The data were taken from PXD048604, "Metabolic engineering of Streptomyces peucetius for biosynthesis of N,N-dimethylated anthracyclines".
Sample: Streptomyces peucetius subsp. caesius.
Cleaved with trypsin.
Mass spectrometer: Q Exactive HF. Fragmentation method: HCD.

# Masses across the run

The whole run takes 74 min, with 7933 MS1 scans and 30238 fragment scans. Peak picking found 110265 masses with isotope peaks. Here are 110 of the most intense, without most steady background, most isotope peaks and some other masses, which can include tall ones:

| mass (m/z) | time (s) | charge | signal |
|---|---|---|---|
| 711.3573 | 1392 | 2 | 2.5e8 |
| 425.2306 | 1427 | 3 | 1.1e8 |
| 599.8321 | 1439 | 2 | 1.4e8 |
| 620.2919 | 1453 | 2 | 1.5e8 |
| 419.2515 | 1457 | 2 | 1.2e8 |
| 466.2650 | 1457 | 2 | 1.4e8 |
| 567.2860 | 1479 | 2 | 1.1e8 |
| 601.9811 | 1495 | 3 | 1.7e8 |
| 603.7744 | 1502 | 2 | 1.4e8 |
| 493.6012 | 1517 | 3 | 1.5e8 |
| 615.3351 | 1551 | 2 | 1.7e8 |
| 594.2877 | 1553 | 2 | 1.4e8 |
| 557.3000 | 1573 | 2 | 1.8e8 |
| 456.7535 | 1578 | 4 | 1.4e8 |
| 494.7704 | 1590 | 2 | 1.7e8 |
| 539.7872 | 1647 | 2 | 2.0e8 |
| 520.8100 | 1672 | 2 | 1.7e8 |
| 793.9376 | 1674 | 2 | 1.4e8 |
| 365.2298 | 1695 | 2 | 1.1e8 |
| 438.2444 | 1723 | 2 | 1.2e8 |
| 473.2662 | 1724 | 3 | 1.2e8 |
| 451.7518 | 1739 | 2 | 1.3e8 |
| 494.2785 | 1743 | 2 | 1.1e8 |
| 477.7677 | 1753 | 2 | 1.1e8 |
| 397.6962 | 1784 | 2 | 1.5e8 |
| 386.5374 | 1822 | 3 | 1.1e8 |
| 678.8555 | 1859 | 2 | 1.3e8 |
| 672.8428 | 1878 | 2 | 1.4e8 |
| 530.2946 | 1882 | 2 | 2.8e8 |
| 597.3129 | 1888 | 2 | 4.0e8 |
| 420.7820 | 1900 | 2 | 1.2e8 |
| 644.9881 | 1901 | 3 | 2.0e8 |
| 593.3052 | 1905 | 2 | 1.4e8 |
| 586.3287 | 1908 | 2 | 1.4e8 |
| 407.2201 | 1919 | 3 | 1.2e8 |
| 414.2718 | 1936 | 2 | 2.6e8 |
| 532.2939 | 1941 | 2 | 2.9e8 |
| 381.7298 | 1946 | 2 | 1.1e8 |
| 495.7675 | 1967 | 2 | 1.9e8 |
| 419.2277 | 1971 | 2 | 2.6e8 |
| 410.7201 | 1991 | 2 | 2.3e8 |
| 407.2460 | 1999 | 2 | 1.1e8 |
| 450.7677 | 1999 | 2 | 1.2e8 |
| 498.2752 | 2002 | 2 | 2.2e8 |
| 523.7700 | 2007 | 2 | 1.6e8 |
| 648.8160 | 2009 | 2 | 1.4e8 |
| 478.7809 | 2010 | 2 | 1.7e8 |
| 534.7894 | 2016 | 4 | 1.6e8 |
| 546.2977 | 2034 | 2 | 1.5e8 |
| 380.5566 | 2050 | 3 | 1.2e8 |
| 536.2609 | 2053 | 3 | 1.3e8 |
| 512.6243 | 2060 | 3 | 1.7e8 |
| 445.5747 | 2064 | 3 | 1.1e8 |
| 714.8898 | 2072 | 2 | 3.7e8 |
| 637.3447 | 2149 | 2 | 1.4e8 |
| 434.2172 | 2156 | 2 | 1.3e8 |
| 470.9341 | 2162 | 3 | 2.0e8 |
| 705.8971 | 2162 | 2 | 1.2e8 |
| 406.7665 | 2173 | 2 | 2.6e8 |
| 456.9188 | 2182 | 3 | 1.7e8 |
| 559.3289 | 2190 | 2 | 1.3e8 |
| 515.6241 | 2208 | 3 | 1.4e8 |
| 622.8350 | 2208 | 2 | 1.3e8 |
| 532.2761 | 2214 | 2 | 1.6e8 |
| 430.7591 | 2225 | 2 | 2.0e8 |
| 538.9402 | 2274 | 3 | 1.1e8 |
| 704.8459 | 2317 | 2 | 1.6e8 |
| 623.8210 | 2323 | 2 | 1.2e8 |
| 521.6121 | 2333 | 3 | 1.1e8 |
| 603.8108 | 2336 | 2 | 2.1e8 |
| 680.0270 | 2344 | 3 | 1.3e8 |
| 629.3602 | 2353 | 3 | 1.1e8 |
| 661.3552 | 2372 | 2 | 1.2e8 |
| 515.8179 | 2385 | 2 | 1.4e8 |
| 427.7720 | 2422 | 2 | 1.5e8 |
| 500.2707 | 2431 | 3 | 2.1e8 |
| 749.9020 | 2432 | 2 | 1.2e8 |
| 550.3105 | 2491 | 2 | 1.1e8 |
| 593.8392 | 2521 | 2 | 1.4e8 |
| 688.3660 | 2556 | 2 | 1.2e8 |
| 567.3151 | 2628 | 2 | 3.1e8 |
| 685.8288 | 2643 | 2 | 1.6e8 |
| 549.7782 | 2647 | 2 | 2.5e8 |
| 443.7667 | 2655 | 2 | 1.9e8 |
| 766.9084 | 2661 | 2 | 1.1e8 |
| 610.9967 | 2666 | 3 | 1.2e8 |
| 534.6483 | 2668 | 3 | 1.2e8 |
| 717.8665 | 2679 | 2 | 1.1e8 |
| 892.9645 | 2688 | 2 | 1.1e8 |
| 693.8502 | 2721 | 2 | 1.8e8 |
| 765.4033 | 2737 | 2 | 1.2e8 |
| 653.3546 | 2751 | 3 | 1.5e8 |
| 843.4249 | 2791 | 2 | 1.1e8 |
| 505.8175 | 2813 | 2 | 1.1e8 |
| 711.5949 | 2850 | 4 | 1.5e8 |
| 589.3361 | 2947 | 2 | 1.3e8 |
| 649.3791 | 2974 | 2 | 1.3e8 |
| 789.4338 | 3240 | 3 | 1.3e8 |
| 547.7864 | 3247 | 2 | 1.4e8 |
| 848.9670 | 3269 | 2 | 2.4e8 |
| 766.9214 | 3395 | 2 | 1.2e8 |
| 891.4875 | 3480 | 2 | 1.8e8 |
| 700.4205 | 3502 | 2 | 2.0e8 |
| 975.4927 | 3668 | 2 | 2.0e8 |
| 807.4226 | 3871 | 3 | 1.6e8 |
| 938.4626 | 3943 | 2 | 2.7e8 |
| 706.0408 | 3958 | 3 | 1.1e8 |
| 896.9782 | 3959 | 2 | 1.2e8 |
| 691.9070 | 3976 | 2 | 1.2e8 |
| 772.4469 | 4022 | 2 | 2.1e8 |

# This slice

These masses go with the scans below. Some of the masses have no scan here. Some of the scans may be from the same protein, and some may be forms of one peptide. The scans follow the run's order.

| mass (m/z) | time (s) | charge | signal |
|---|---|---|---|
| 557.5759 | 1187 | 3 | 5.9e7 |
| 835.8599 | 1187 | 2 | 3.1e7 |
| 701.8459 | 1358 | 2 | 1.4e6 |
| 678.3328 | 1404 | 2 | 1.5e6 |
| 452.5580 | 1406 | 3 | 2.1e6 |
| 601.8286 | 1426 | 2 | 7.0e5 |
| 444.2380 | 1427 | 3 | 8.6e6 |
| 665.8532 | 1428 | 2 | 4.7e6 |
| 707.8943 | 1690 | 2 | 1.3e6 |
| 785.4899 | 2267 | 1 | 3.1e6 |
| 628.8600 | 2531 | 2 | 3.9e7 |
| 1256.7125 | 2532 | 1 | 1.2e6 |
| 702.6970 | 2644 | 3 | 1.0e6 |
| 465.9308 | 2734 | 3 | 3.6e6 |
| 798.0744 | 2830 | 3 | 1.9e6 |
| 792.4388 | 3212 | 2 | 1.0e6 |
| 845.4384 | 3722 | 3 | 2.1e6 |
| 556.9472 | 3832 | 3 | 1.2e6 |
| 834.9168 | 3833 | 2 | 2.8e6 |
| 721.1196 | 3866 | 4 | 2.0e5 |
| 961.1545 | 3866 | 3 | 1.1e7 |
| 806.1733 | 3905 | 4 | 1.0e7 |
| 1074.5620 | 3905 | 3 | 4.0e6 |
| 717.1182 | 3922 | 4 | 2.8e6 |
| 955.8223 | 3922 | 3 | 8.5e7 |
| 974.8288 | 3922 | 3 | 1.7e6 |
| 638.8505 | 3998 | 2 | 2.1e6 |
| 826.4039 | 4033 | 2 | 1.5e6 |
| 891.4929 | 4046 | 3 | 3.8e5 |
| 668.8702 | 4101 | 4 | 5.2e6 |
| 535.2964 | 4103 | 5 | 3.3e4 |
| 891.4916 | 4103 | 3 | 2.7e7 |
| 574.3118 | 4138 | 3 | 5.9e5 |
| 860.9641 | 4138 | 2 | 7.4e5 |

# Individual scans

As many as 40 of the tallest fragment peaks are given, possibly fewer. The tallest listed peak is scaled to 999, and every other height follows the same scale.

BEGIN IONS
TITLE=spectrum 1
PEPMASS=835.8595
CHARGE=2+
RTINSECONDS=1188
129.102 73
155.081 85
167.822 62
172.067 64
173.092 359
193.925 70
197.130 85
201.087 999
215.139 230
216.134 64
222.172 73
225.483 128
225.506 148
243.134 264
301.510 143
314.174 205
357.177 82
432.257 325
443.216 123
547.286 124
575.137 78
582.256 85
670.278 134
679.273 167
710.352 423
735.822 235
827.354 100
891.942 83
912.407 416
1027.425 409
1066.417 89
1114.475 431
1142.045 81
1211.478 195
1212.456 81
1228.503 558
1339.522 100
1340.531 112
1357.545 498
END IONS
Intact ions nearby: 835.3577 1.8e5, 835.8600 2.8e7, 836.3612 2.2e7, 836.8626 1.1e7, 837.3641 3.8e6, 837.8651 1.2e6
Best candidate: AEIENSDSDYDREK (99%)
Ions assigned:
201.087  b2
1228.503  y10
1357.545  y11
1114.475  y9
710.352  y5
912.407  y7
1027.425  y8
173.092  a2
432.257  y3
243.134  int(EI)
735.822  y12++
215.139  int(EI-CO)
314.174  b3
1211.478  y10-NH3
679.273  y11++
670.278  y11-H2O++
547.286  y4
443.216  b4
1340.531  y11-NH3
1339.522  y11-H2O
827.354  parent-NH3++
357.177  int(IEN)
129.102  y1-H2O

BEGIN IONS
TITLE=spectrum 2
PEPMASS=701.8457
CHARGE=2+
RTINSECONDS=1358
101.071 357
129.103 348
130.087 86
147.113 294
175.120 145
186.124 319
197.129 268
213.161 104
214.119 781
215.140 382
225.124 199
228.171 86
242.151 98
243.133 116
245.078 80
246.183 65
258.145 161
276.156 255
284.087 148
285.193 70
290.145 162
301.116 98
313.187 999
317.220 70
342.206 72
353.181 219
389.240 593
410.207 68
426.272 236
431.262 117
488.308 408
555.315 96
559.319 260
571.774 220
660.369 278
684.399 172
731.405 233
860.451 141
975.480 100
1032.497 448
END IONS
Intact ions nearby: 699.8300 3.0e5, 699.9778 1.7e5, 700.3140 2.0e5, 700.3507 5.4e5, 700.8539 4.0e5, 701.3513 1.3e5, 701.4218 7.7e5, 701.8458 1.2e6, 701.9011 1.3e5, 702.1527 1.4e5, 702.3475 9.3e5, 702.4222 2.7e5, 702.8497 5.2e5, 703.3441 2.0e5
Best candidate: ELQGDEATGANAVK (99%)
Ions assigned:
1032.497  y11
215.140  a2
101.071  immonium Q
129.103  y1-H2O
147.113  y1
660.369  y7
559.319  y6
731.405  y8
571.774  y12-H2O++
353.181  b3-H2O
225.124  b2-H2O
860.451  y9
431.262  y4
243.133  b2
975.480  y10
301.116  int(QGD)
130.087  y1-NH3
228.171  y2-H2O
317.220  y3
410.207  b4-H2O
246.183  y2

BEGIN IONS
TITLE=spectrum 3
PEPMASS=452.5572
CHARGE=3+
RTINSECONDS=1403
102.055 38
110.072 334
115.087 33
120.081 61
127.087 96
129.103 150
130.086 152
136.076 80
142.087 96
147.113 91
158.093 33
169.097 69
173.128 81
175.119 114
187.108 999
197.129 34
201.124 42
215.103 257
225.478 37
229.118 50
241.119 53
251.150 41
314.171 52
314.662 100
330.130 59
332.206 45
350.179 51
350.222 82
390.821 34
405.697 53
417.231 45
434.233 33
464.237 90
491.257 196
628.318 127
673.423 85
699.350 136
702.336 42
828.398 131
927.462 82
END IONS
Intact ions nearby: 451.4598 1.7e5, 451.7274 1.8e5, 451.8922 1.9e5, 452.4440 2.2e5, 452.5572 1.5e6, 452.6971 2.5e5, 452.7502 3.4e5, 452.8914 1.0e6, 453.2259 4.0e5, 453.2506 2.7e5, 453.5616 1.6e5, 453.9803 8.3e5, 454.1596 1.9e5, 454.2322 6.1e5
Best candidate: DVDVVEAHGTGTR (99%)
Ions assigned:
187.108  a2
110.072  immonium H
215.103  b2
491.257  y5
699.350  y7
828.398  y8
628.318  y6
175.119  y1
314.662  y6++
464.237  y9++
927.462  y9
330.130  b3
405.697  y8-H2O++
314.171  int(VDV)
350.179  y7++
229.118  int(VE)
201.124  int(VE-CO)
102.055  immonium E
434.233  y4
158.093  y1-NH3

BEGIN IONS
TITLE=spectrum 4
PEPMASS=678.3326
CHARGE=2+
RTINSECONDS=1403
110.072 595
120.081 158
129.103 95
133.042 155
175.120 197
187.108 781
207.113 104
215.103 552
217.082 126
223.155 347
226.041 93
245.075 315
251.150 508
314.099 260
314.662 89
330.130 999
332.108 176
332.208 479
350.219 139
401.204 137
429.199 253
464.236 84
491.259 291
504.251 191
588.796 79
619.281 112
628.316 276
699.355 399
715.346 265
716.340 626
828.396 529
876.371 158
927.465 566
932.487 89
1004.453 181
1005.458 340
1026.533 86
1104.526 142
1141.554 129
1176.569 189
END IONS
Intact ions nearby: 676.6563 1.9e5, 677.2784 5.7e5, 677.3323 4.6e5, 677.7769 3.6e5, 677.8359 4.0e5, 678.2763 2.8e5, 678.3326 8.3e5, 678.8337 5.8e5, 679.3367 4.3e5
The same neutral mass as scan 3, at another charge and at about the same time. The peaks in common include scan 3's y1, y5, y6, y6++, y7, y8, y9 and y9++.
Best candidate: DVDVVEAHGTGTR (99%)
Ions assigned:
330.130  b3
187.108  a2
110.072  immonium H
927.465  y9
215.103  b2
828.396  y8
699.355  y7
1005.458  b10-H2O
491.259  y5
628.316  y6
429.199  b4
175.120  y1
401.204  a4
1141.554  y11
314.662  y6++
1026.533  y10
464.236  y9++

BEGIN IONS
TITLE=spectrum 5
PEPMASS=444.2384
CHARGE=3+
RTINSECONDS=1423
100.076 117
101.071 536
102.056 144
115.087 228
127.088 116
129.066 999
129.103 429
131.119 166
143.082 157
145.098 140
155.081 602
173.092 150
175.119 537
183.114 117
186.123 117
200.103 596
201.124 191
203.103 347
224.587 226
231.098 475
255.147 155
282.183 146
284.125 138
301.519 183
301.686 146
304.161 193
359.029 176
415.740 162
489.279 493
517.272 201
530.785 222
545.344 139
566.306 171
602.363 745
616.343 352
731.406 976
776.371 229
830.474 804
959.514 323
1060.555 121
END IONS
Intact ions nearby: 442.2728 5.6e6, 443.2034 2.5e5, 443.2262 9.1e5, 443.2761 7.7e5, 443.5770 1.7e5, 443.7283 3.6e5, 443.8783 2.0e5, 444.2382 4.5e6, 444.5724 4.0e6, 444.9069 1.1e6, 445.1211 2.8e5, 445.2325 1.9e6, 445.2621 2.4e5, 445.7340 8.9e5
Best candidate: AGAATEVELK(cam)ER (90%)
Ions assigned:
129.066  b2
731.406  y5
830.474  y6
602.363  y4
155.081  int(AT-H2O)
200.103  b3
175.119  y1
101.071  a2
489.279  y3
231.098  int(TE)
203.103  int(TE-CO)
959.514  y7
115.087  int(AA-CO)
530.785  y8++
304.161  y2
566.306  y9++
415.740  y6++
143.082  int(AA)
173.092  int(AT)
301.686  y4++
102.056  immonium E
145.098  int(AT-CO)
1060.555  y8

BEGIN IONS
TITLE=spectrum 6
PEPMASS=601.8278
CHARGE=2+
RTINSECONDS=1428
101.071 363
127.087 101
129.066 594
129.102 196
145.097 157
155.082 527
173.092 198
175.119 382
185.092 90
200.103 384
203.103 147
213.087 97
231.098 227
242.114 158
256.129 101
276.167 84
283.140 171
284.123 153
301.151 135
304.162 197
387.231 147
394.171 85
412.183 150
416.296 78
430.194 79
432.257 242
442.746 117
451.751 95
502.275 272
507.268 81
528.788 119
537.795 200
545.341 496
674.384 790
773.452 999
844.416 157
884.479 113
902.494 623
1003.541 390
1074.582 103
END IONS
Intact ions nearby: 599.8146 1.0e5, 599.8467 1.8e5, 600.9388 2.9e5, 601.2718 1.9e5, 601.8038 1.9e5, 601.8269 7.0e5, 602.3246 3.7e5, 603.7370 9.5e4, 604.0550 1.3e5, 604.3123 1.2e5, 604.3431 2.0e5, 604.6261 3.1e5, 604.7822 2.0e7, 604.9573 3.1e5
Against scan 5, this peptide measures about 128.05 Da lighter. The two peak together, so the shorter may have broken off the longer in the ion source. Recurring here: that scan's y1 and y2. Moved by the same mass, divided by the ion's charge: scan 5's y9++ to 502.275 (y8++ here).
Best candidate: GAATEVELKER (90%)
Ions assigned:
773.452  y6
674.384  y5
902.494  y7
129.066  b2
155.082  int(AT-H2O)
545.341  y4
1003.541  y8
200.103  b3
175.119  y1
101.071  a2
502.275  y8++
432.257  y3
231.098  int(TE)
537.795  y9++
173.092  int(AT)
304.162  y2
283.140  b4-H2O
145.097  int(AT-CO)
412.183  b5-H2O
387.231  y6++
203.103  int(TE-CO)
301.151  b4
528.788  y9-H2O++
442.746  y7-H2O++
884.479  y7-H2O
1074.582  y9
213.087  int(TE-H2O)
451.751  y7++
430.194  b5

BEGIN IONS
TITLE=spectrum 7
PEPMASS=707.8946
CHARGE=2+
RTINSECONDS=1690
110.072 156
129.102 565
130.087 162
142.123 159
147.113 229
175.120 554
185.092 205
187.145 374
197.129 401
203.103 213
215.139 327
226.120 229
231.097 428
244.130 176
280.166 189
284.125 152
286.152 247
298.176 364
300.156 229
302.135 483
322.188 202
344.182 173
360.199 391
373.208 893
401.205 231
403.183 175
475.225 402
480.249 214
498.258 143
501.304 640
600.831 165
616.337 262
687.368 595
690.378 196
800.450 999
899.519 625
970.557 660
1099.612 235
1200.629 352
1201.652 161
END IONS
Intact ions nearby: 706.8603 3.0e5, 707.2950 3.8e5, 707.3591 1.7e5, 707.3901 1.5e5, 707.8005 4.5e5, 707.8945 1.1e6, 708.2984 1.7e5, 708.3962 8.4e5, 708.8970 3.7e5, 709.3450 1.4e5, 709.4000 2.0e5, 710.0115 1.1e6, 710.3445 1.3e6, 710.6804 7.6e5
Best candidate: LTTEAVIADKPEK (99%)
Ions assigned:
800.450  y7
373.208  y3
970.557  y9
501.304  y4
899.519  y8
687.368  y6
129.102  y1-H2O
302.135  int(TEA)
231.097  int(TE)
197.129  b2-H2O
187.145  a2
298.176  b3-H2O
215.139  b2
616.337  y5
1099.612  y10
401.205  int(TEAV)
147.113  y1
300.156  int(EAV)
203.103  int(TT)
185.092  int(TT-H2O)
244.130  int(DK)
403.183  int(TTEA)
344.182  y6++
600.831  y11++
130.087  y1-NH3
284.125  int(TEA-H2O)
498.258  b5-H2O

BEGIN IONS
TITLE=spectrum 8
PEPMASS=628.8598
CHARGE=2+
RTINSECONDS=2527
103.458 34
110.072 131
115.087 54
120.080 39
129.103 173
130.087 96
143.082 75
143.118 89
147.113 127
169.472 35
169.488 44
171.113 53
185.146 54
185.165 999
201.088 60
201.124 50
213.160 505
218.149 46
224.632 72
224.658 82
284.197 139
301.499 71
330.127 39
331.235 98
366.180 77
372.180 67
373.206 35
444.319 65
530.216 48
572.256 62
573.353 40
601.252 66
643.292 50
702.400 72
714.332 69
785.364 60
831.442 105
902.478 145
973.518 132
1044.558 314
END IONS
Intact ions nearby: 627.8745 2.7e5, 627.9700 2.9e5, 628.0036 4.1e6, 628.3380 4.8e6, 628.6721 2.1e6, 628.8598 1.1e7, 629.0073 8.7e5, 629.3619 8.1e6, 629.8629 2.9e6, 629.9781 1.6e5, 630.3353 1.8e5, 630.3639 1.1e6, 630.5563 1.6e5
Best candidate: IVAAAEEELLAK (99%)
Ions assigned:
185.165  a2
213.160  b2
1044.558  y10
129.103  y1-H2O
902.478  y8
284.197  b3
973.518  y9
147.113  y1
831.442  y7
331.235  y3
130.087  y1-NH3
143.118  int(VA-CO)
143.082  int(AA)
702.400  y6
444.319  y4
201.088  int(AE)
115.087  int(AA-CO)
171.113  int(VA)
201.124  y2-NH3
218.149  y2
573.353  y5
330.127  int(AEE)

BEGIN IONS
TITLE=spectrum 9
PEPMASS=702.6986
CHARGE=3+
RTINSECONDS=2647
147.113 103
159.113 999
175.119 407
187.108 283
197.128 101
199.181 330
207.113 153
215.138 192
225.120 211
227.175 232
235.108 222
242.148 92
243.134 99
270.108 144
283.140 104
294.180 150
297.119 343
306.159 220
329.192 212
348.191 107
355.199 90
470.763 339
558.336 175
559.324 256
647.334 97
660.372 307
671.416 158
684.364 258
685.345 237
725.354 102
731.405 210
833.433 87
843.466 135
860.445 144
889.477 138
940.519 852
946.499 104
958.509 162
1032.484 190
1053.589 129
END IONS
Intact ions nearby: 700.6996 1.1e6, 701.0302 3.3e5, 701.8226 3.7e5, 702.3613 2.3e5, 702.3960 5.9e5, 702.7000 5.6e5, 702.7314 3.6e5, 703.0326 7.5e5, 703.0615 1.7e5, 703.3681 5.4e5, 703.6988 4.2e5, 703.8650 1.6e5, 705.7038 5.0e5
Against scan 2, this peptide measures about 703.40 Da heavier. Recurring here: that scan's y1, y6, y7, y8, y9 and y11.
Best candidate: SVFEKLELQGDEATGANAVK (90%)
Ions assigned:
159.113  y3++
660.372  y7
187.108  b2
559.324  y6
731.405  y8
1032.484  y11
860.445  y9
147.113  y1
833.433  b7

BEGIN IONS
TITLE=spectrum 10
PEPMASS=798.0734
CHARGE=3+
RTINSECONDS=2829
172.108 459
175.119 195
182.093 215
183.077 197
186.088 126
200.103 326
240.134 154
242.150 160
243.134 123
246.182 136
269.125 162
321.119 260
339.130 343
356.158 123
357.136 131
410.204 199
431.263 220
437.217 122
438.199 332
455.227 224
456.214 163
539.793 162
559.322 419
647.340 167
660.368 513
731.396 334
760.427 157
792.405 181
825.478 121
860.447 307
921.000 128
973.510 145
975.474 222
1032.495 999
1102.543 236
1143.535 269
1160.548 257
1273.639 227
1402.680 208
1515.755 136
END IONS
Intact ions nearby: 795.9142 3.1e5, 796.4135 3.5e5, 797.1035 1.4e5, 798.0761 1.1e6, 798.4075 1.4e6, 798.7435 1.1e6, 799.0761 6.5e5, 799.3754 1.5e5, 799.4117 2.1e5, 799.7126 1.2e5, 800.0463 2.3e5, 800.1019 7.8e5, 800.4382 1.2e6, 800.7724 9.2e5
Against scan 9, the neutral mass is about 286.12 Da heavier. Shared peaks include that scan's y6, y7, y9 and y11.
Best candidate: QASSVFEKLELQGDEATGANAVK (99%)
Ions assigned:
1032.495  y11
660.368  y7
172.108  a2
559.322  y6
200.103  b2
860.447  y9
1143.535  y12-NH3
1160.548  y12
1102.543  b10-NH3
1273.639  y13
455.227  b5-H2O
975.474  y10
431.263  y4
182.093  b2-H2O
1402.680  y14
183.077  b2-NH3
456.214  b5-NH3
269.125  b3-H2O
242.150  int(LQ)
1515.755  y15
246.182  y2
357.136  b4-NH3
186.088  int(QG)
243.134  int(LE)
356.158  b4-H2O

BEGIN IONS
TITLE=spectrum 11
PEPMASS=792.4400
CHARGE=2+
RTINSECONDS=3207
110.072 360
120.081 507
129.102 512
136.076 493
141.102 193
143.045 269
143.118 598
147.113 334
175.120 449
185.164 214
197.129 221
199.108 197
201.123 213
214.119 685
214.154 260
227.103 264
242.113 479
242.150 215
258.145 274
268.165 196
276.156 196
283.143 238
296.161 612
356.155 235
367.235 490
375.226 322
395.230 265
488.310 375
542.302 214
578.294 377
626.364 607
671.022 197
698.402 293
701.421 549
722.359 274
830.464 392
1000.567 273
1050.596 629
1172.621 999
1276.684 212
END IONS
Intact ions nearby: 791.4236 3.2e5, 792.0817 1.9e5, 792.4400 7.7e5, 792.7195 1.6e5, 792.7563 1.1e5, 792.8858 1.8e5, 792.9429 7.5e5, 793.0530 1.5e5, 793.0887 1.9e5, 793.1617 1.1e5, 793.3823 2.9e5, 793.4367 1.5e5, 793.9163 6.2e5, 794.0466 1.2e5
Best candidate: QIAVN(deam)GGLEGGVIVEK (90%)
Ions assigned:
1172.621  y12
214.119  int(GGV)
296.161  b3-NH3
701.421  y7
129.102  y1-H2O
830.464  y8
578.294  y12-NH3++
488.310  y4
147.113  y1
375.226  y3
258.145  y2-H2O
1000.567  y10
395.230  b4-NH3
214.154  a2
242.150  b2
276.156  y2

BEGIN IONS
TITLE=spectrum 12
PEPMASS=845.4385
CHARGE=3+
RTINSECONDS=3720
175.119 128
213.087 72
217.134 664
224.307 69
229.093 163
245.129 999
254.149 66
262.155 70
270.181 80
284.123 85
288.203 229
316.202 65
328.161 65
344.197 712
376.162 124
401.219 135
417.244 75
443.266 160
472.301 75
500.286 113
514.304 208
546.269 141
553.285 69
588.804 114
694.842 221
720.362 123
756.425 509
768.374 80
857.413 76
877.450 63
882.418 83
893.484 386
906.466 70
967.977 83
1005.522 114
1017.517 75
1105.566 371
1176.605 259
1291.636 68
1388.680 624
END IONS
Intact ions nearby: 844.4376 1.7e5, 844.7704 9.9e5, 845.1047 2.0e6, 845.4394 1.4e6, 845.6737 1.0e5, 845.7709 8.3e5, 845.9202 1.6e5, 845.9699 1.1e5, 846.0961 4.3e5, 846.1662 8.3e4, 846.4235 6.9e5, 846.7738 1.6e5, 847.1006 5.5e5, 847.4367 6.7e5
Best candidate: GVPFVVAVNNFPDAPDHPLEELR with an M+2 precursor (98%)
Ions assigned:
245.129  int(PF)
344.197  int(VPF)
217.134  int(PF-CO)
1388.680  y12
756.425  y6
893.484  y7
1105.566  y9
1176.605  y10
288.203  y2
694.842  y12++
514.304  int(PFVVA)
229.093  int(NN)
443.266  int(VPFV)
401.219  b4
175.119  y1
376.162  int(NNF)
588.804  y10++
500.286  b5
284.123  int(PDA)
882.418  y15++
768.374  y13++
270.181  int(VVA)
417.244  y3
213.087  int(PD)
553.285  y9++
1291.636  y11
254.149  b3
328.161  int(VNN)

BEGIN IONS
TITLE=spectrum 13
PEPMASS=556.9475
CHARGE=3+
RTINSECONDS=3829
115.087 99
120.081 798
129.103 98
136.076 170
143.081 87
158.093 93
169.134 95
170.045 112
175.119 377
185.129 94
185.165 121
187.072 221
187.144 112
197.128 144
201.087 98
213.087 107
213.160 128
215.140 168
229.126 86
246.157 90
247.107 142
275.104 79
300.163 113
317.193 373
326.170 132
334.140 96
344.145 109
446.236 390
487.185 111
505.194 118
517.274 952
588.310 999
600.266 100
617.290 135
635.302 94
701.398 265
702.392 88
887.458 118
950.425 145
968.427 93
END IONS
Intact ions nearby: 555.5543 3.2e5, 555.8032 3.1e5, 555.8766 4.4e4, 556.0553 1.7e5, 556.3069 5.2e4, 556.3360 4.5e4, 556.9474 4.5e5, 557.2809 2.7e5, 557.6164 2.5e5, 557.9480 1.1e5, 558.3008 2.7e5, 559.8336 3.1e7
Best candidate: QYETLFGELAAEAAR (99%)
Ions assigned:
588.310  y6
517.274  y5
120.081  immonium F
446.236  y4
175.119  y1
317.193  y3
701.398  y7
187.072  int(GE)
136.076  immonium Y
215.140  int(TL)
950.425  b8-H2O
197.128  int(TL-H2O)
617.290  b5-H2O
887.458  y9
505.194  b4-NH3
187.144  int(TL-CO)
115.087  int(AA-CO)
201.087  int(AE)
334.140  int(FGE)
635.302  b5
185.129  int(LA)
158.093  y1-NH3
246.157  y2
143.081  int(AA)
229.126  y2-NH3
275.104  b2-NH3

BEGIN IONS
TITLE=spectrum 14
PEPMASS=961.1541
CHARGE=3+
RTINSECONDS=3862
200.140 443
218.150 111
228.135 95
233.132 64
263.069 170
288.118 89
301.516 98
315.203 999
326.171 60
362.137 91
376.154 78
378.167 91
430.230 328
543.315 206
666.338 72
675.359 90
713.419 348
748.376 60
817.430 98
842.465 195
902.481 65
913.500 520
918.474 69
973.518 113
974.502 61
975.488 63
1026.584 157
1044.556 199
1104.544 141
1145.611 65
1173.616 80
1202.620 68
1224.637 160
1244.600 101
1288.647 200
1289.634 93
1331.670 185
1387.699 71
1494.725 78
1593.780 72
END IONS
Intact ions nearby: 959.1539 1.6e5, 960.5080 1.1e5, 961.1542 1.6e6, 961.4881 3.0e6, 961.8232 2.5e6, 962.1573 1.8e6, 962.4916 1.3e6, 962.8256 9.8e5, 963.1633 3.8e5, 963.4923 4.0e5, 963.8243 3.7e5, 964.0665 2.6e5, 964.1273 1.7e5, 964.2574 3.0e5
Best candidate: NLPVGHGLNAATGEYVDM(ox)IAEGIIDPAK (99%)
Ions assigned:
315.203  y3
913.500  y9
200.140  a2
713.419  y7
430.230  y4
543.315  y5
1288.647  y12
1044.556  b11
842.465  y8
1331.670  b14
263.069  int(DM(ox))
1026.584  y10
973.518  b10
218.150  y2
228.135  b2
378.167  int(YVD)
362.137  int(VDM(ox))
675.359  b7
288.118  int(TGE)
1173.616  y11
1494.725  b15
376.154  int(DM(ox)I)
1593.780  b16
666.338  b14++
1387.699  y13
1202.620  b13
902.481  b9
1145.611  b12
326.171  int(IDP)

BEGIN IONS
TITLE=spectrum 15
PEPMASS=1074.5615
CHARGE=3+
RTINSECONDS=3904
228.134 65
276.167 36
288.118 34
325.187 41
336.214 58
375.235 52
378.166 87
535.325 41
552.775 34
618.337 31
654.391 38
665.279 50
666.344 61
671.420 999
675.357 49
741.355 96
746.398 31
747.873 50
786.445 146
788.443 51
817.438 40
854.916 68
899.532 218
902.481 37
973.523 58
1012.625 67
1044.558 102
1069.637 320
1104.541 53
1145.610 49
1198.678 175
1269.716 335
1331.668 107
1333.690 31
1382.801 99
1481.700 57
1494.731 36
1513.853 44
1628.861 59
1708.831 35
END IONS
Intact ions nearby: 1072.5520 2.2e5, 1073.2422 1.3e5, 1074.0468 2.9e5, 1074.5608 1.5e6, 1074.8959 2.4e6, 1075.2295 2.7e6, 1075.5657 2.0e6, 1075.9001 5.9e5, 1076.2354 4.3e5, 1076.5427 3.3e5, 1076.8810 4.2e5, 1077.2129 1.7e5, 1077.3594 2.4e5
Compared with scan 14, the neutral mass is about 340.22 Da heavier. The peaks in common include that scan's b7, b9, b10, b11, b12, b14, b14++ and b15. Moved by the same mass: scan 14's y11 to 1513.853 (y14 here), y12 to 1628.861 (y15 here).
Best candidate: NLPVGHGLNAATGEYVDMIAEGIIDPAKVTR (99%)
Ions assigned:
671.420  y6
1269.716  y12
1069.637  y10
899.532  y8
1198.678  y11
786.445  y7
1331.668  b14
1044.558  b11
1382.801  y13
378.166  int(YVD)
854.916  b17++
1012.625  y9
228.134  b2
666.344  b14++
1628.861  y15
336.214  y6++
973.523  b10
375.235  y3
788.443  b8
747.873  b15++
1145.610  b12
675.357  b7
1513.853  y14
325.187  b3
535.325  y10++
654.391  y6-NH3
902.481  b9
1494.731  b15
276.167  y2
1708.831  b17
288.118  int(TGE)
618.337  b6

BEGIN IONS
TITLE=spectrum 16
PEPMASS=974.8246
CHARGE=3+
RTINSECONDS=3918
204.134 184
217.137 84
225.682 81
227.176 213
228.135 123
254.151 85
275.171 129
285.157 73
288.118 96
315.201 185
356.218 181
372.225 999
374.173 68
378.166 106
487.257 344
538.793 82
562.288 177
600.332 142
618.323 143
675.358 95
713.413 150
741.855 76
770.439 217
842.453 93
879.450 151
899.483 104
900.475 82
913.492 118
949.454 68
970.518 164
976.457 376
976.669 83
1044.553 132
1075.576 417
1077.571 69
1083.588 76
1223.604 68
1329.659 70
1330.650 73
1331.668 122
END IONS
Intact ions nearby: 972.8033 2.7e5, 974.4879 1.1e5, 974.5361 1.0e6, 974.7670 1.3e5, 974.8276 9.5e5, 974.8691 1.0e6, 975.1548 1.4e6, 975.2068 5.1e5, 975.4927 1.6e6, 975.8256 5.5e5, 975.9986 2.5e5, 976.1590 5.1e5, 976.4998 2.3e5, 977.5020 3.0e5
Best candidate: no confident match

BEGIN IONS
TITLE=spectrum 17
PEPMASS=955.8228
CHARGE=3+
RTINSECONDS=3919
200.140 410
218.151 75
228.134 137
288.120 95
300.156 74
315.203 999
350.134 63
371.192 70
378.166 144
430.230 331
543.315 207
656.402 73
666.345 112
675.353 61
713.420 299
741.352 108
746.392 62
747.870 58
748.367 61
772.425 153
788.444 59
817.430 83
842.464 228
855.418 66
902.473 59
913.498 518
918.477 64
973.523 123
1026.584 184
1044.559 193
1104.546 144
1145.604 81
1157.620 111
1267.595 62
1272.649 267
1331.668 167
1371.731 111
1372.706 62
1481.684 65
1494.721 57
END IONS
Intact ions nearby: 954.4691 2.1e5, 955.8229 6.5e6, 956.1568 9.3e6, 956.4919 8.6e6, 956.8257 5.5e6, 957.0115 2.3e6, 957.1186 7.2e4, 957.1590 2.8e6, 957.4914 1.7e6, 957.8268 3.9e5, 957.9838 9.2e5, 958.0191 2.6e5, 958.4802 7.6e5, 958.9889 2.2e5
Relative to scan 14, the neutral mass is about 15.99 Da lighter. Recurring here: scan 14's y2, y3, y4, y5, y7, y8, y9 and y10. Moved by the same mass: scan 14's y11 to 1157.620, y12 to 1272.649, y13 to 1371.731.
Best candidate: NLPVGHGLNAATGEYVDMIAEGIIDPAK (99%)
Ions assigned:
315.203  y3
913.498  y9
200.140  a2
430.230  y4
713.420  y7
1272.649  y12
842.464  y8
543.315  y5
1044.559  b11
1026.584  y10
1331.668  b14
378.166  int(YVD)
228.134  b2
973.523  b10
666.345  b14++
1371.731  y13
1157.620  y11
288.120  int(TGE)
1145.604  b12
218.151  y2
300.156  int(EGI)
656.402  y6
371.192  int(IAEG)
350.134  int(GEY)
675.353  b7
748.367  b15++ iso1
788.444  b8
902.473  b9
747.870  b15++
1494.721  b15

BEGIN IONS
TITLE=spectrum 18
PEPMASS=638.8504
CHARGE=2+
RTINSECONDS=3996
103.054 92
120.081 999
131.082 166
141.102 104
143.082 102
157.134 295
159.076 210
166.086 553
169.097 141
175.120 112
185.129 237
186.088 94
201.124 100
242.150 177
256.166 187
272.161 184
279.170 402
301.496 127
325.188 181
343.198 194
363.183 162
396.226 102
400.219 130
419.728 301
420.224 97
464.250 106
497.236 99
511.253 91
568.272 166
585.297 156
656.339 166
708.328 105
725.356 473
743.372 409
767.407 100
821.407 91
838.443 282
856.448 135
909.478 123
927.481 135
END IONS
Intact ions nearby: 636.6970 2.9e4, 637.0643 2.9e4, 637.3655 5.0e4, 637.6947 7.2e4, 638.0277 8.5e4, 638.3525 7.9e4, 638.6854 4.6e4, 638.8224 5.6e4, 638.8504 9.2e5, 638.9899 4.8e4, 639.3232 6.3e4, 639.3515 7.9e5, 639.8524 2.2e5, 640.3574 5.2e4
Best candidate: SALQNAASIAALF (99%)
Ions assigned:
120.081  immonium F
166.086  y1
725.356  b8-H2O
743.372  b8
279.170  y2
157.134  int(AL-CO)
838.443  b9-H2O
185.129  int(AL)
159.076  b2
343.198  int(AASI)
256.166  int(IAA)
272.161  b3
242.150  int(LQ)
131.082  a2
568.272  b6-NH3
656.339  b7
585.297  b6
856.448  b9
927.481  b10
400.219  b4
909.478  b10-H2O
143.082  int(AA)
201.124  int(SI)
497.236  b5-NH3
186.088  int(NA)

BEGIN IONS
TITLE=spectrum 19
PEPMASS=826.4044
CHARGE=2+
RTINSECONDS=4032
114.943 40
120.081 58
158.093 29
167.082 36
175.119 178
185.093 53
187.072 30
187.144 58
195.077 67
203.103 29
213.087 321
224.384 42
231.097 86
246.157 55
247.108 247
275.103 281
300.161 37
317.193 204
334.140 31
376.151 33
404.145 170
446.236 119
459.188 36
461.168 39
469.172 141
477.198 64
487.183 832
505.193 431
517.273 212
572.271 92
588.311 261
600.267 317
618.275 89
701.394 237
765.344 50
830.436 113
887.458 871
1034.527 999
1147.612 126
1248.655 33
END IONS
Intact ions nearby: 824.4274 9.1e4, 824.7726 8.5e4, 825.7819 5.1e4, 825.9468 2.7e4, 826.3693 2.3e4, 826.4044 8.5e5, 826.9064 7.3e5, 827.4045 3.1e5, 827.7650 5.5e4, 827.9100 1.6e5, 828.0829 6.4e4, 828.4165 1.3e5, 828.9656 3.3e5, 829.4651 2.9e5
Compared with scan 13, this peptide measures about 17.03 Da lighter. Shared peaks include scan 13's y1, y2, y3, y4, y5, y6, y7 and y9. Moved by the same mass: that scan's b5 to 618.275.
Best candidate: (pyro)-QYETLFGELAAEAAR (99%)
Ions assigned:
1034.527  y10
887.458  y9
487.183  b4-H2O
505.193  b4
213.087  int(ET-H2O)
600.267  b5-H2O
275.103  b2
588.311  y6
247.108  a2
701.394  y7
517.273  y5
317.193  y3
175.119  y1
404.145  b3
1147.612  y11
446.236  y4
830.436  y8
618.275  b5
231.097  int(ET)
477.198  a4
120.081  immonium F
246.157  y2
765.344  b6
1248.655  y12
376.151  a3
334.140  int(FGE)
187.072  int(GE)
158.093  y1-NH3
203.103  int(ET-CO)

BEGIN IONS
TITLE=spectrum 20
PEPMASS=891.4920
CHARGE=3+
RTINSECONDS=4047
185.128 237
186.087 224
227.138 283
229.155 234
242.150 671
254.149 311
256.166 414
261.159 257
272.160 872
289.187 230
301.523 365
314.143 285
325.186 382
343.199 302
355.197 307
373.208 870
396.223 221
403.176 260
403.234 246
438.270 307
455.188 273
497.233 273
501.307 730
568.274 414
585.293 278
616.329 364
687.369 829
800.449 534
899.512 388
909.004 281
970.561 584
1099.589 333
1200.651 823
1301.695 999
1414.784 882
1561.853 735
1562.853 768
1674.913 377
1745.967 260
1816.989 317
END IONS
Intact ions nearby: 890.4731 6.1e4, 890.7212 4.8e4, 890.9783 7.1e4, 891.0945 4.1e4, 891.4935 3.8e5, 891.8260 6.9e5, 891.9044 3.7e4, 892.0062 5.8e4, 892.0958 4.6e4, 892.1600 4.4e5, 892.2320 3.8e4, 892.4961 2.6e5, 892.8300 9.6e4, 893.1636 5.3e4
Compared with scan 7, the neutral mass is about 1257.68 Da heavier. The peaks in common include that scan's y3, y4, y5, y6, y7, y8, y9 and y10.
Best candidate: SALQNAASIAALFLTTEAVIADKPEK (99%)
Ions assigned:
1301.695  y12
1414.784  y13
272.160  b3
373.208  y3
687.369  y6
1200.651  y11
1562.853  y14 iso1
1561.853  y14
501.307  y4
242.150  y4-H2O++
970.561  y9
800.449  y7
568.274  b6-NH3
256.166  int(IAA)
899.512  y8
1674.913  y15
616.329  y5
1099.589  y10
1816.989  y17
254.149  b3-H2O
355.197  y3-H2O
343.199  int(AASI)
314.143  int(QNA)
909.004  y17++
585.293  b6
497.233  b5-NH3
1745.967  y16
261.159  int(LF)
403.234  int(AALF)
185.128  int(AL)
186.087  int(NA)

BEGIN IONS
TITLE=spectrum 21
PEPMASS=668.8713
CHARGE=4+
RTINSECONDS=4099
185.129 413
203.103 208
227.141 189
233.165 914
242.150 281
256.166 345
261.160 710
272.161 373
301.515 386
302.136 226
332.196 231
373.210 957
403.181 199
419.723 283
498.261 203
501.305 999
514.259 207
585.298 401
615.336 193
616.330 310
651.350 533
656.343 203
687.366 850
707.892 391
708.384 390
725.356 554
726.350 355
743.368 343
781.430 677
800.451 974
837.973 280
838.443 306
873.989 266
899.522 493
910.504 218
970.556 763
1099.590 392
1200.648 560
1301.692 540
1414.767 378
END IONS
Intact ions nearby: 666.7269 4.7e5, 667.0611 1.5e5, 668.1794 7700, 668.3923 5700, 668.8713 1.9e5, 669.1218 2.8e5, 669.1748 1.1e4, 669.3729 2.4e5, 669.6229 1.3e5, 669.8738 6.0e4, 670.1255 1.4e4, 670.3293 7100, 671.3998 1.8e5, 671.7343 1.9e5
The same neutral mass as scan 20, in a different charge state. Recurring here: that scan's y6, y7, y8, y9, y10, y11, y12 and y13.
Best candidate: SALQNAASIAALFLTTEAVIADKPEK (99%)
Ions assigned:
501.305  y4
800.451  y7
373.210  y3
233.165  int(LF-CO)
687.366  y6
970.556  y9
261.160  int(LF)
781.430  y14++
1200.648  y11
725.356  b8-H2O
1301.692  y12
651.350  y12++
899.522  y8
185.129  int(AL)
585.298  b6
1099.590  y10
707.892  y13++
1414.767  y13
272.161  b3
726.350  b8-NH3
256.166  int(IAA)
743.368  b8
616.330  y5
838.443  b9-H2O
242.150  y4-H2O++
837.973  y15++
332.196  int(ALF)
302.136  int(TEA)
203.103  int(TT)
514.259  b5
656.343  b7
403.181  int(TTEA)

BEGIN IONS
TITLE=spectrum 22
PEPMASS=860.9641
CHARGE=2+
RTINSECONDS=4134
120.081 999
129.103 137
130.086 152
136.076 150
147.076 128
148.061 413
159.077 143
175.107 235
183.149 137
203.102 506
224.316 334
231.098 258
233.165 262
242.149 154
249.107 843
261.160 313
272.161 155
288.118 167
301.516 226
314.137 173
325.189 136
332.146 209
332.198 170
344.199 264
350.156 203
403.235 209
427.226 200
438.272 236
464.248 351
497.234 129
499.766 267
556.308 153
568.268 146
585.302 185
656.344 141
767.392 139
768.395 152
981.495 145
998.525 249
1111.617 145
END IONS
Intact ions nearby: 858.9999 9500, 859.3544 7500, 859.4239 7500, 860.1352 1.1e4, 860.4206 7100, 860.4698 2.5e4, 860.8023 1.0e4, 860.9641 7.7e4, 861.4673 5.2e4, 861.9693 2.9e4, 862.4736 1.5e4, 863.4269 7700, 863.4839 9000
Compared with scan 18, the neutral mass is about 444.23 Da heavier. Recurring here: scan 18's b2, b3, b6 and b7.
Best candidate: SALQNAASIAALFLTTE (99%)
Ions assigned:
120.081  immonium F
249.107  y2
203.102  int(TT)
148.061  y1
261.160  int(LF)
233.165  int(LF-CO)
231.098  y2-H2O
998.525  b11
175.107  int(TT-CO)
332.146  y3-H2O
403.235  int(AALF)
350.156  y3
585.302  b6
332.198  int(ALF)
272.161  b3
242.149  int(LQ)
568.268  b6-NH3
981.495  b11-NH3
1111.617  b12
159.077  b2
656.344  b7
497.234  b5-NH3

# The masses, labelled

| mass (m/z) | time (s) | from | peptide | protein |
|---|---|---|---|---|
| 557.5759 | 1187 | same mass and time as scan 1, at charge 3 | AEIENSDSDYDREK | groL |
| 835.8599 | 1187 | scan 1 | AEIENSDSDYDREK | groL |
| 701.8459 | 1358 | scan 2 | ELQGDEATGANAVK | groL |
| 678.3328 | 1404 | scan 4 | DVDVVEAHGTGTR | - |
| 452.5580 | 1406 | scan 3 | DVDVVEAHGTGTR | - |
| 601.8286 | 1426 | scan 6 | GAATEVELKER | groL |
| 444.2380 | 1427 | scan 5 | AGAATEVELK(cam)ER | groL |
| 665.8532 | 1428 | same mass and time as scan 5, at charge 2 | AGAATEVELK(cam)ER | groL |
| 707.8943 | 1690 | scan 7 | LTTEAVIADKPEK | groL |
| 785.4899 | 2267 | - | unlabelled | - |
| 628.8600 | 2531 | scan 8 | IVAAAEEELLAK | - |
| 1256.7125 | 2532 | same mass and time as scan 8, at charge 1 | IVAAAEEELLAK | - |
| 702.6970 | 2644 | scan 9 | SVFEKLELQGDEATGANAVK | groL |
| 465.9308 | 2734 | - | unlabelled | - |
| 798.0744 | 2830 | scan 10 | QASSVFEKLELQGDEATGANAVK | groL |
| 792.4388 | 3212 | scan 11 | QIAVN(deam)GGLEGGVIVEK | groL |
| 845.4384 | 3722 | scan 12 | GVPFVVAVNNFPDAPDHPLEELR with an M+2 precursor | - |
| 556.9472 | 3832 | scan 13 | QYETLFGELAAEAAR | - |
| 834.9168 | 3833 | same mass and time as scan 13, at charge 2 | QYETLFGELAAEAAR | - |
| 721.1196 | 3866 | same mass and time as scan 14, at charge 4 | NLPVGHGLNAATGEYVDM(ox)IAEGIIDPAK | groL |
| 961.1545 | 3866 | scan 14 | NLPVGHGLNAATGEYVDM(ox)IAEGIIDPAK | groL |
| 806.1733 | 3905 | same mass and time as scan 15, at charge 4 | NLPVGHGLNAATGEYVDMIAEGIIDPAKVTR | groL |
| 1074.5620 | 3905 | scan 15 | NLPVGHGLNAATGEYVDMIAEGIIDPAKVTR | groL |
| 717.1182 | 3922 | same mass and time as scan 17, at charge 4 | NLPVGHGLNAATGEYVDMIAEGIIDPAK | groL |
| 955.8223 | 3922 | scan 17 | NLPVGHGLNAATGEYVDMIAEGIIDPAK | groL |
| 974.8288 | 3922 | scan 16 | unlabelled | - |
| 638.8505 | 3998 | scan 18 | SALQNAASIAALF | groL |
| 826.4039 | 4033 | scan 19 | (pyro)-QYETLFGELAAEAAR | - |
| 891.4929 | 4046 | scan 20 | SALQNAASIAALFLTTEAVIADKPEK | groL |
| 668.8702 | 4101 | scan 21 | SALQNAASIAALFLTTEAVIADKPEK | groL |
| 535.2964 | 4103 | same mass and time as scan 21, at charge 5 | SALQNAASIAALFLTTEAVIADKPEK | groL |
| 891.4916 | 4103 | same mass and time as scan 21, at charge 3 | SALQNAASIAALFLTTEAVIADKPEK | groL |
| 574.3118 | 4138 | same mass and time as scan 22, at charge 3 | SALQNAASIAALFLTTE | groL |
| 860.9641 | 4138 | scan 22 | SALQNAASIAALFLTTE | groL |

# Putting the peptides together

- Scans 1, 2, 5, 6, 7, 9, 10, 11, 14, 15, 17, 18, 20, 21 and 22: 13 peptides of Chaperonin GroEL (groL, A0ABY6I7C9). These scans cover residues 349-362, 379-390, 419-441, 450-465 and 468-524 of its 540 residues.